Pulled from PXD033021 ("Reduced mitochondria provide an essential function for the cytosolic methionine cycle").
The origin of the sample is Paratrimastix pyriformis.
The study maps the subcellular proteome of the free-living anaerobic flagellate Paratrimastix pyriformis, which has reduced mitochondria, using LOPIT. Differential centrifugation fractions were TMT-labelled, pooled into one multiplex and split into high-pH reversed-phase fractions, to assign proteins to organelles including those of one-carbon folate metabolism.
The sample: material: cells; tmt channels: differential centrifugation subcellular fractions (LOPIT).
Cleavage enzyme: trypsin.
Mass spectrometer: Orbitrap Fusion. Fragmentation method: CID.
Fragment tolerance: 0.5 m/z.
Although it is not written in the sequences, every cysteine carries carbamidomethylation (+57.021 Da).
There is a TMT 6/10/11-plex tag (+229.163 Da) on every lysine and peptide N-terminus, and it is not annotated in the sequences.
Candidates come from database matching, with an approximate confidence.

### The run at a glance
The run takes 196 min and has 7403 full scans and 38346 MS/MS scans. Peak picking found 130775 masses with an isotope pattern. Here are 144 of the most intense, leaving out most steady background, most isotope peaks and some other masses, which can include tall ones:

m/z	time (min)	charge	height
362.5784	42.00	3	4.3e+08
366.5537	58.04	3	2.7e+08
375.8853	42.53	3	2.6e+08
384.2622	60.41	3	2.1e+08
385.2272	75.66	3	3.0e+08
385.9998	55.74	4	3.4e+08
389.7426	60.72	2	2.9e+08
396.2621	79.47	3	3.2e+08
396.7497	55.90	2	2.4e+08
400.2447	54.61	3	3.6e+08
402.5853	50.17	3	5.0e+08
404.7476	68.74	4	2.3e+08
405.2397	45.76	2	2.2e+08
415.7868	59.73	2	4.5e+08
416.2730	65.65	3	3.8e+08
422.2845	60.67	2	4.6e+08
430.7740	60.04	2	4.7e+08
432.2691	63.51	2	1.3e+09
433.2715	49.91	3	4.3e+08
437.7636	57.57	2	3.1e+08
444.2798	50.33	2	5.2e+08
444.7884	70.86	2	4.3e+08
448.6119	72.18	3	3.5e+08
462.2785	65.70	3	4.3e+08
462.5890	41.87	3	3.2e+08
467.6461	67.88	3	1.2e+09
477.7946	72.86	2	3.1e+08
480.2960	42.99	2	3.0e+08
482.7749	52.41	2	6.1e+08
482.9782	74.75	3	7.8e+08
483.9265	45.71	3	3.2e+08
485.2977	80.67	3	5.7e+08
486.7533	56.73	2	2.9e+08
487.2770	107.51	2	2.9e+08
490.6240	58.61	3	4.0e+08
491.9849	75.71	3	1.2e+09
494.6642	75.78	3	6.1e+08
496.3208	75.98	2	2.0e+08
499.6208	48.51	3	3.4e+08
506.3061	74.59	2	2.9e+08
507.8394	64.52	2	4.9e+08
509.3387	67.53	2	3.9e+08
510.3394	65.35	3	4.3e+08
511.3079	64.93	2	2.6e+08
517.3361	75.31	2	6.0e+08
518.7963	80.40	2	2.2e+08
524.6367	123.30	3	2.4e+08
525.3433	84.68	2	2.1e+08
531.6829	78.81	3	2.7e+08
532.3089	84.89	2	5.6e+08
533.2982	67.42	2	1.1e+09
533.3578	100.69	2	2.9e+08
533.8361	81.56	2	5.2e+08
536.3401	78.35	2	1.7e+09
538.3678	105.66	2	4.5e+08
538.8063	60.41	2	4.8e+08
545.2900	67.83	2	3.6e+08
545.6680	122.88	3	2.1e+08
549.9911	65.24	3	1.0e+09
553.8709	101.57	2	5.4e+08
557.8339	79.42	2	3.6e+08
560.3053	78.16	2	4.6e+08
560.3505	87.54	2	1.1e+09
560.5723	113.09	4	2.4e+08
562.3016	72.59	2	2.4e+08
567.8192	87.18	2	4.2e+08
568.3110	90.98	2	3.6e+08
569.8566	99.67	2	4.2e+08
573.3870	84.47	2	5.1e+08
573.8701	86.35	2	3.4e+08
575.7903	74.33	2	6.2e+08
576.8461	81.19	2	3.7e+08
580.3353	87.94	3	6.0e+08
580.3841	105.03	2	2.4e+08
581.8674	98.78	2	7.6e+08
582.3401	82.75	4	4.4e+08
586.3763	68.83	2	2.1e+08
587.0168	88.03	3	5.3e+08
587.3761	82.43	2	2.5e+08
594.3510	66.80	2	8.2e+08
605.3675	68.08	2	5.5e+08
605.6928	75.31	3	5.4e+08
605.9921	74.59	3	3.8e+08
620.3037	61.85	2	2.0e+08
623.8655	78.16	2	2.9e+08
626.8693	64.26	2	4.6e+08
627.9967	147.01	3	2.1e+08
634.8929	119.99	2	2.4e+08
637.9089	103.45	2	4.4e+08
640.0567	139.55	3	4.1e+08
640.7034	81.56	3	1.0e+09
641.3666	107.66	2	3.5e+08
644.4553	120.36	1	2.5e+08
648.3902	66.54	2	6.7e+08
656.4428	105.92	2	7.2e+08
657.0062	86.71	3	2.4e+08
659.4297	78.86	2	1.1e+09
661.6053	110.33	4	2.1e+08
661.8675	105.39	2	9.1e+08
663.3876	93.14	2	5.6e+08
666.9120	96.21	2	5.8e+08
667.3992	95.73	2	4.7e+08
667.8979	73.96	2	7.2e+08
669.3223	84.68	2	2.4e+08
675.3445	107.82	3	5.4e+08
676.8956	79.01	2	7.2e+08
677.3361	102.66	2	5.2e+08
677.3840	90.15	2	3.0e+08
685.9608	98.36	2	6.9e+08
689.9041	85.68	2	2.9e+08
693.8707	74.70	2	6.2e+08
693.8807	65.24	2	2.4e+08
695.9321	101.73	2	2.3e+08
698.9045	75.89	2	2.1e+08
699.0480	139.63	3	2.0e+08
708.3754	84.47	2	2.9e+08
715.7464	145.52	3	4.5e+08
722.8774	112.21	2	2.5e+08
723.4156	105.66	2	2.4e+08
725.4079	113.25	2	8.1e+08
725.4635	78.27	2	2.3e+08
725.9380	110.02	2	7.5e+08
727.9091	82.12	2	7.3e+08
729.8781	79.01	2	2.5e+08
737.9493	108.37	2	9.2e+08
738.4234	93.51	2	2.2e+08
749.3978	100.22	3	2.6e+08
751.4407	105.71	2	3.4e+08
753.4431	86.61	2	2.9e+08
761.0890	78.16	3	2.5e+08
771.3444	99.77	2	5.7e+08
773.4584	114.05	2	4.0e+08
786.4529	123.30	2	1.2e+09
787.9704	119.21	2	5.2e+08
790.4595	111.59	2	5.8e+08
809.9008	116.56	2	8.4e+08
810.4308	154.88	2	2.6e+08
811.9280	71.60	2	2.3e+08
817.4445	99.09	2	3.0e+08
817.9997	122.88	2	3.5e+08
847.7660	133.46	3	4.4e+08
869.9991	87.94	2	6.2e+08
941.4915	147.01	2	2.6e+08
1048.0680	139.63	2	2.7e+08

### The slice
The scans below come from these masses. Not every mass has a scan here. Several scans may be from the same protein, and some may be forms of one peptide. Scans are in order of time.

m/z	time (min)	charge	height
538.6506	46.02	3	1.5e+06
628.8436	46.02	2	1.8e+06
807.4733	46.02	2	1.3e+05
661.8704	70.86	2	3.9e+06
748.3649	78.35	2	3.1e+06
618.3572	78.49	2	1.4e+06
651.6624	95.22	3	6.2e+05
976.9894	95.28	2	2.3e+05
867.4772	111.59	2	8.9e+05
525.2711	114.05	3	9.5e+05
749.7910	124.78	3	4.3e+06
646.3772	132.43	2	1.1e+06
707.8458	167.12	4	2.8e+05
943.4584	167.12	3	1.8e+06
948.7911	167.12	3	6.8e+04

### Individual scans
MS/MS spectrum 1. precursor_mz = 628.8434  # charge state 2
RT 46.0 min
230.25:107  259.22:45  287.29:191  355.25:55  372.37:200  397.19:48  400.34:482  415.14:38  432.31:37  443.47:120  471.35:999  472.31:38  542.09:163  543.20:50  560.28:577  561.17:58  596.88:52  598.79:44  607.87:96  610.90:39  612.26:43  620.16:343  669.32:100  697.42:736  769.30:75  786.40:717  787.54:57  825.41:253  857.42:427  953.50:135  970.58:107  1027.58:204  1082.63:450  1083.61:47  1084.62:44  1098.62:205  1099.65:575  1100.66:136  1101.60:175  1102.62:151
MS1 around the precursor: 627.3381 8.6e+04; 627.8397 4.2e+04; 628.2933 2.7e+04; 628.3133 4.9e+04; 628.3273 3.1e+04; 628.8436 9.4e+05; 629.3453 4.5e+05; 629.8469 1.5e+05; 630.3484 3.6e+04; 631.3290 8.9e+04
Sequences that fit:
#1 GLAPEQQER	0.99
Protein: Uncharacterized protein (PAPYR_1859, A0ABQ8URG2)
Peak identities:
y3	432.31
y4	560.28
y6	786.40
y7	857.42
y8	970.58
b1	287.29
b2	400.34
b3	471.35
b5	697.42
b6	825.41
b7	953.50
b8	1082.63
y3-17	415.14
y6-17	769.30
a1	259.22
a2	372.37
a3	443.47
p-18^2	620.16
b3 M+1	472.31
y4 M+1	561.17
y6 M+1	787.54
b8 M+1	1083.61

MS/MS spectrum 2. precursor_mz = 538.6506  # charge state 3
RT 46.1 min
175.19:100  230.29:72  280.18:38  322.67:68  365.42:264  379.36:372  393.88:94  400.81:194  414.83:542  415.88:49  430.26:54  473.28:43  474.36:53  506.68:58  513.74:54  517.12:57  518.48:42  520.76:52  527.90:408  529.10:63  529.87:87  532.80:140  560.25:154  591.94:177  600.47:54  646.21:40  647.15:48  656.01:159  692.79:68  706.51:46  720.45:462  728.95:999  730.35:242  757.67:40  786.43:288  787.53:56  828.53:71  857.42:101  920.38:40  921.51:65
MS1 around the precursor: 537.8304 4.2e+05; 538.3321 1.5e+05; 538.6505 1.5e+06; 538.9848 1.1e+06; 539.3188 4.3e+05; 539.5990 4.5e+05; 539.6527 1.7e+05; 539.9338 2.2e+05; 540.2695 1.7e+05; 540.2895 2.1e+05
Relative to scan 1, the neutral mass is about 357.26 Da heavier. Recurring here: that scan's y4, y6 and y7. Shifted by that mass: scan 1's b2 to 757.67 (b3 here), b3 to 828.53 (b4 here).
Sequences that fit:
#1 KGLAPEQQER	0.99
Protein: Uncharacterized protein (PAPYR_1859, A0ABQ8URG2)
Peak identities:
y1	175.19
y4	560.25
y6	786.43
y6^2	393.88
y7	857.42
b2^2	322.67
b3	757.67
b3^2	379.36
b4	828.53
b4^2	414.83
b6^2	527.90
b7^2	591.94
b8^2	656.01
b9^2	720.45
p-18^3	532.80
y6 M+1	787.53

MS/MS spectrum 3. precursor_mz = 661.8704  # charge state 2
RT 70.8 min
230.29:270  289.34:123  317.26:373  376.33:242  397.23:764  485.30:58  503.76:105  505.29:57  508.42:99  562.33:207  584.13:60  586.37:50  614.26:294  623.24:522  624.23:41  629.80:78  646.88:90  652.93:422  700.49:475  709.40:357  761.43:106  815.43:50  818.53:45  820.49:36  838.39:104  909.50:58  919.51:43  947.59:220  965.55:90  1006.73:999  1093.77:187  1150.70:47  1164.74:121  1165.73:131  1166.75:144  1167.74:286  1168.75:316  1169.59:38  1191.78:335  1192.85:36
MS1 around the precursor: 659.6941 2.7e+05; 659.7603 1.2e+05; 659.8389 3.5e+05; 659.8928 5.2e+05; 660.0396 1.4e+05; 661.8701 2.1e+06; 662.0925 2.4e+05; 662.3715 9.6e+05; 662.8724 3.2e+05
Sequences that fit:
#1 SPAEFGEK	0.99
Protein: Methyltransferase domain-containing protein (PAPYR_4292, A0ABQ8UNI1)
Peak identities:
y1	376.33
y2	505.29
y3	562.33
y4	709.40
y5	838.39
y6	909.50
y7	1006.73
y7^2	503.76
b1	317.26
b3	485.30
b4	614.26
b5	761.43
b6	818.53
b7	947.59
y5-18	820.49
a1	289.34
a4	586.37
a7	919.51
p-18^2	652.93

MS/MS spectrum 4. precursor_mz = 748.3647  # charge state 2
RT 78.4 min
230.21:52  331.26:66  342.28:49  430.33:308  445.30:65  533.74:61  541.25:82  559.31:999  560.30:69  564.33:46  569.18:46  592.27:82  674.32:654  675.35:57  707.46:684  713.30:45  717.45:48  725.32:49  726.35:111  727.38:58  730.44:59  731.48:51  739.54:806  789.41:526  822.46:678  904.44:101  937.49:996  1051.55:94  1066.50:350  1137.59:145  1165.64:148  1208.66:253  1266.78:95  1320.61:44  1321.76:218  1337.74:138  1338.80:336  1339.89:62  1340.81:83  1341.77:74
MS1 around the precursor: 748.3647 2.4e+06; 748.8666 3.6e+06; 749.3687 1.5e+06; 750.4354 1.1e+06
Sequences that fit:
#1 TNFDDDEAALR	0.99
Protein: Uncharacterized protein (PAPYR_1859, A0ABQ8URG2)
Peak identities:
y4	430.33
y5	559.31
y6	674.32
y7	789.41
y8	904.44
y9	1051.55
y10	1165.64
b1	331.26
b2	445.30
b3	592.27
b4	707.46
b5	822.46
b6	937.49
b7	1066.50
b8	1137.59
b9	1208.66
b10	1321.76
y3-17	342.28
a3	564.33
p-18^2	739.54
y5 M+1	560.30
y6 M+1	675.35

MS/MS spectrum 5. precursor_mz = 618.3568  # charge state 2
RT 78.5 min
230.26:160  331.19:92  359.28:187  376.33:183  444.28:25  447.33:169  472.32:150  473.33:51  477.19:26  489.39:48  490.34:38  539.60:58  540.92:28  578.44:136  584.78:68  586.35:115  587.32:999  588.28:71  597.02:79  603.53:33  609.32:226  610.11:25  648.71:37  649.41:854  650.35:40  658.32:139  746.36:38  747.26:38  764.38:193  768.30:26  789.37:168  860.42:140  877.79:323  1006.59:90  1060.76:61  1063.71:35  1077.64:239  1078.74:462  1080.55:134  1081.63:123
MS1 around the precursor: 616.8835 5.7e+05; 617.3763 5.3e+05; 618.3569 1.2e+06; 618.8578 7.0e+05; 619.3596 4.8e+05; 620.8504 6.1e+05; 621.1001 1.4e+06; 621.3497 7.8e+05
Sequences that fit:
#1 ELDAMAK	0.99
Protein: Uncharacterized protein (PAPYR_1859, A0ABQ8URG2)
Peak identities:
y1	376.33
y2	447.33
y3	578.44
y4	649.41
y5	764.38
b2	472.32
b3	587.32
b4	658.32
b5	789.37
b6	860.42
y5-18	746.36
a1	331.19
a2	444.28
b1 or y1-17	359.28
p-18^2	609.32
b2 M+1	473.33
b3 M+1	588.28
y4 M+1	650.35

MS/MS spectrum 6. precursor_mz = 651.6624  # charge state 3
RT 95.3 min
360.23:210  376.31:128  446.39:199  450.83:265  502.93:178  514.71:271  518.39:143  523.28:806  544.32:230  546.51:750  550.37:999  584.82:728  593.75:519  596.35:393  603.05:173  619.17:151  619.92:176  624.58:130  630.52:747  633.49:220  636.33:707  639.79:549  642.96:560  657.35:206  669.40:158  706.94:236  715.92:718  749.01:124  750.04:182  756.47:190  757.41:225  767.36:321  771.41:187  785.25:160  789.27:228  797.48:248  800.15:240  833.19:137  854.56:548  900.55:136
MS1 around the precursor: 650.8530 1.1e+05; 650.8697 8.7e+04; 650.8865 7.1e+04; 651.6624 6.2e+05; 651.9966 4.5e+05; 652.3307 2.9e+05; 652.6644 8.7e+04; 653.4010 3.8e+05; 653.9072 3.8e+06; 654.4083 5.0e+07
Sequences that fit:
#1 QDALNEQASMIYNAR	0.99
Protein: Uncharacterized protein (PAPYR_1859, A0ABQ8URG2)
Peak identities:
y3	360.23
y4	523.28
y5	636.33
y6	767.36
b3	544.32
b4	657.35
b5	771.41
b6	900.55
b7^2	514.71
b8^2	550.37
b9^2	593.75
b11^2	715.92
b12^2	797.48
y9-18^2	518.39
b9-18^2	584.82
b11-18^2	706.94
b13^2 or y7	854.56

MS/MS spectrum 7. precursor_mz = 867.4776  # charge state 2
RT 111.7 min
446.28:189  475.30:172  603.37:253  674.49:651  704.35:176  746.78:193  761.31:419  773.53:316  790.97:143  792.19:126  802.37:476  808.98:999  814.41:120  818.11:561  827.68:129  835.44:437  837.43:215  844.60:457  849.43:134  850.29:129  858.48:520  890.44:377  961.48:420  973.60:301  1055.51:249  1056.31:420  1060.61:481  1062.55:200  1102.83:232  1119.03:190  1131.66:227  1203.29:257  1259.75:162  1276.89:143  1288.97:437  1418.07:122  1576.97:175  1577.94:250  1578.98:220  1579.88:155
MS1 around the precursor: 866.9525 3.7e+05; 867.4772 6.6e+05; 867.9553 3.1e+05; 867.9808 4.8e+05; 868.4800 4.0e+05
Sequences that fit:
#1 SEWEEAVAQKV	0.99
Protein: GNAT family N-acetyltransferase (PAPYR_4013, A0ABQ8UL56)
Peak identities:
y2	475.30
y3	603.37
y4	674.49
y5	773.53
y6	844.60
y7	973.60
y8	1102.83
b2	446.28
b4	761.31
b5	890.44
b6	961.48
b7	1060.61
b8	1131.66
b9	1259.75
b10^2	808.98
p-18^2	858.48

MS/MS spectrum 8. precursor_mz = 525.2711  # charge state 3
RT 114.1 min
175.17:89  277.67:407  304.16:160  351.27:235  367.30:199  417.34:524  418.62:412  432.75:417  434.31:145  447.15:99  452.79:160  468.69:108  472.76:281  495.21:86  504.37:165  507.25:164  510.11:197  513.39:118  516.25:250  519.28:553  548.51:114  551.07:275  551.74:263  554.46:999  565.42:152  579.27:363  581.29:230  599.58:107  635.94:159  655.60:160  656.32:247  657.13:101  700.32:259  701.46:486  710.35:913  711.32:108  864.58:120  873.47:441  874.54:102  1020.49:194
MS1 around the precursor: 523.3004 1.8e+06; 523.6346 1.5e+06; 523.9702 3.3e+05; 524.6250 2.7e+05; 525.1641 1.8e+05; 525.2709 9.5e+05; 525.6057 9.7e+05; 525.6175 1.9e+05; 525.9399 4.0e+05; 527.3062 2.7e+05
Sequences that fit:
#1 FGFEYFHLER	0.99
Protein: GNAT family N-acetyltransferase (PAPYR_4013, A0ABQ8UL56)
Peak identities:
y1	175.17
y2	304.16
y3	417.34
y4	554.46
y4^2	277.67
y5	701.46
y5^2	351.27
y6	864.58
y6^2	432.75
y9^2	599.58
b2	434.31
b3	581.29
b4	710.35
b5	873.47
b6	1020.49
b7^2	579.27
b8^2	635.94
b9^2	700.32
p-18^3	519.28
b4 M+1	711.32
b5 M+1	874.54

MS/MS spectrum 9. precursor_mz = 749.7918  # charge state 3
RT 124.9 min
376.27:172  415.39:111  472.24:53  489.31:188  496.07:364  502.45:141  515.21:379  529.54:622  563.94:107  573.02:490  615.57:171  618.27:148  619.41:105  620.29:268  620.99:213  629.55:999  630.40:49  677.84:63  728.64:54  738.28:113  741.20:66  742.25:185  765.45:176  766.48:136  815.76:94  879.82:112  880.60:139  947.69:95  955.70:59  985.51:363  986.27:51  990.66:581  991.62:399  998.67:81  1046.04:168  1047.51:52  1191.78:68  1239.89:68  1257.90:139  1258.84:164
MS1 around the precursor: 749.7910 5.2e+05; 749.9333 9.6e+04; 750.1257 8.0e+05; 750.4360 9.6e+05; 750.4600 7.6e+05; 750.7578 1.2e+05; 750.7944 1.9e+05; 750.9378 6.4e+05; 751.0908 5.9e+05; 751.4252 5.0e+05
Sequences that fit:
#1 KIEIDSLPQFELK	0.99
Protein: Uncharacterized protein (PAPYR_1859, A0ABQ8URG2)
Peak identities:
y1	376.27
y2	489.31
y3	618.27
y4	765.45
y6	990.66
y6^2	496.07
b3^2	415.39
b5^2	529.54
b6^2	573.02
b7	1257.90
b7^2	629.55
b8^2	677.84
b9^2	742.25
b10^2	815.76
b11^2	879.82
b6-18^2	563.94
b7-18	1239.89
b7-18^2	620.29
y6 M+1	991.62

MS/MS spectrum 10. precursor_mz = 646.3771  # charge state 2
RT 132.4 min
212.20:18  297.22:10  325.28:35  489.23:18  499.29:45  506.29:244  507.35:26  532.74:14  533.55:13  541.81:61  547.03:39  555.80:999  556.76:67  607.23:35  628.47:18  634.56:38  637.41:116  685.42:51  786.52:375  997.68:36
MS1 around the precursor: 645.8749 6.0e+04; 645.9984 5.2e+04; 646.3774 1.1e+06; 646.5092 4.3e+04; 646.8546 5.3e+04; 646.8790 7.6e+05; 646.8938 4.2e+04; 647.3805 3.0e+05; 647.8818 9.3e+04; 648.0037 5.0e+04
Sequences that fit:
#1 LTQLTPNIY	0.85
#2 none of these	0.15
Protein: proteasome endopeptidase complex (PAPYR_6527, A0ABQ8UHD8)
Peak identities:
y4	506.29
y5	607.23
b4	685.42
b5	786.52
b7	997.68
y4-17	489.23
p-18^2	637.41
y4 M+1	507.35

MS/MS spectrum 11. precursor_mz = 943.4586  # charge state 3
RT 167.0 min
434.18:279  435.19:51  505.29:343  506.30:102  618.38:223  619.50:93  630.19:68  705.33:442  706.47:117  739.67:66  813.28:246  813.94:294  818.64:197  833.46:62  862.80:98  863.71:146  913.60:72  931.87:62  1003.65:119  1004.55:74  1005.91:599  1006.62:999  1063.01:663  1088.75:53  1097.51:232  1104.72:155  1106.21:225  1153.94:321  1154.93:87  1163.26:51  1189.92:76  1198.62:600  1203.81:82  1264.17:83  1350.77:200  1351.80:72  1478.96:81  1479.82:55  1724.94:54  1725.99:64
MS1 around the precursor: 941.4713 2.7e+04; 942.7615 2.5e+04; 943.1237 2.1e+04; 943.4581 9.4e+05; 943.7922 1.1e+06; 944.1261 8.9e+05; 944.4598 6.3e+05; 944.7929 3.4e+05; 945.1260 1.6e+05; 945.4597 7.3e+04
Sequences that fit:
#1 ENMTQDECIQFVTNALSLAMQR	0.99
Protein: proteasome endopeptidase complex (PAPYR_6527, A0ABQ8UHD8)
Peak identities:
y3	434.18
y4	505.29
y5	618.38
y7	818.64
y9	1003.65
y10	1104.72
y11	1203.81
y13	1478.96
b5	833.46
b11^2	813.28
b12	1724.94
b12^2	862.80
b13^2	913.60
b15^2	1005.91
b17^2	1106.21
y16-18^2	931.87
b18-18^2	1153.94
y6 or b4	705.33
y12 or b9	1350.77
y3 M+1	435.19
y4 M+1	506.30
y5 M+1	619.50
y9 M+1	1004.55
y13 M+1	1479.82
b12 M+1	1725.99

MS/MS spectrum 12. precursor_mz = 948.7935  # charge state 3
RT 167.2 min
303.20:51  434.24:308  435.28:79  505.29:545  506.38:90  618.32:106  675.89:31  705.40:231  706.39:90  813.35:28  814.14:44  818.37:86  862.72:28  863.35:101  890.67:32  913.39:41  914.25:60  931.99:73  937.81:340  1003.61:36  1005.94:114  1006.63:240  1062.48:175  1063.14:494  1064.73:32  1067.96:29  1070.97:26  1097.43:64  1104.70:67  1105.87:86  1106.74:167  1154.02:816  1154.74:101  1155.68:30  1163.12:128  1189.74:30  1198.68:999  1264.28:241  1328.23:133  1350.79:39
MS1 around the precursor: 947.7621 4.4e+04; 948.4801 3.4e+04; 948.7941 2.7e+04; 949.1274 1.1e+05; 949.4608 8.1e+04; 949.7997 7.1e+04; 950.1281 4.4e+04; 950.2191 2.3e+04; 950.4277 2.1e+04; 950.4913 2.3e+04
Against scan 11, this peptide measures about 16.00 Da heavier. Shared peaks include scan 11's y3, y4, y5, y7, y9 and y10.
Sequences that fit:
#1 ENM(ox)TQDECIQFVTNALSLAMQR	0.85
#2 none of these	0.15
Protein: proteasome endopeptidase complex (PAPYR_6527, A0ABQ8UHD8)
Peak identities:
y2	303.20
y3	434.24
y4	505.29
y5	618.32
y6	705.40
y7	818.37
y9	1003.61
y10	1104.70
y12	1350.79
y12^2	675.89
y18^2	1062.48
b16^2	1070.97
y16-18^2	931.99
y3 M+1	435.28
y4 M+1	506.38
y6 M+1	706.39

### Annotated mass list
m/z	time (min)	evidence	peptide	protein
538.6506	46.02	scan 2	KGLAPEQQER	Uncharacterized protein (A0ABQ8URG2)
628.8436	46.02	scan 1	GLAPEQQER	Uncharacterized protein (A0ABQ8URG2)
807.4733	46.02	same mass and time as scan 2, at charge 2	KGLAPEQQER	Uncharacterized protein (A0ABQ8URG2)
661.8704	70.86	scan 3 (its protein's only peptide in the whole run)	SPAEFGEK	Methyltransferase domain-containing protein (A0ABQ8UNI1) (rests on one peptide)
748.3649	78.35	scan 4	TNFDDDEAALR	Uncharacterized protein (A0ABQ8URG2)
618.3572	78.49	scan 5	ELDAMAK	Uncharacterized protein (A0ABQ8URG2)
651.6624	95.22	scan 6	QDALNEQASMIYNAR	Uncharacterized protein (A0ABQ8URG2)
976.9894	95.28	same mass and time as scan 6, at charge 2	QDALNEQASMIYNAR	Uncharacterized protein (A0ABQ8URG2)
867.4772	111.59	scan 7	SEWEEAVAQKV	GNAT family N-acetyltransferase (A0ABQ8UL56)
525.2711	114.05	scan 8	FGFEYFHLER	GNAT family N-acetyltransferase (A0ABQ8UL56)
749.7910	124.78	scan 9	KIEIDSLPQFELK	Uncharacterized protein (A0ABQ8URG2)
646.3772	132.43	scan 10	LTQLTPNIY	proteasome endopeptidase complex (A0ABQ8UHD8)
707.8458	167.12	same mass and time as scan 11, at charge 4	ENMTQDECIQFVTNALSLAMQR	proteasome endopeptidase complex (A0ABQ8UHD8)
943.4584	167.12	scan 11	ENMTQDECIQFVTNALSLAMQR	proteasome endopeptidase complex (A0ABQ8UHD8)
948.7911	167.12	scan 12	ENM(ox)TQDECIQFVTNALSLAMQR	proteasome endopeptidase complex (A0ABQ8UHD8)

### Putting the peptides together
- Scans 1, 2, 4, 5, 6 and 9: 6 peptides of Uncharacterized protein (PAPYR_1859, A0ABQ8URG2). These scans cover residues 151-163, 210-230, 243-257 and 260-266 of its 276 residues.
- Scans 7 and 8: 2 peptides of GNAT family N-acetyltransferase (PAPYR_4013, A0ABQ8UL56). These scans cover residues 127-136 and 184-194 of its 194 residues.
- Scans 10, 11 and 12: 2 peptides of proteasome endopeptidase complex (PAPYR_6527, A0ABQ8UHD8). These scans cover residues 58-66 and 168-189 of its 266 residues.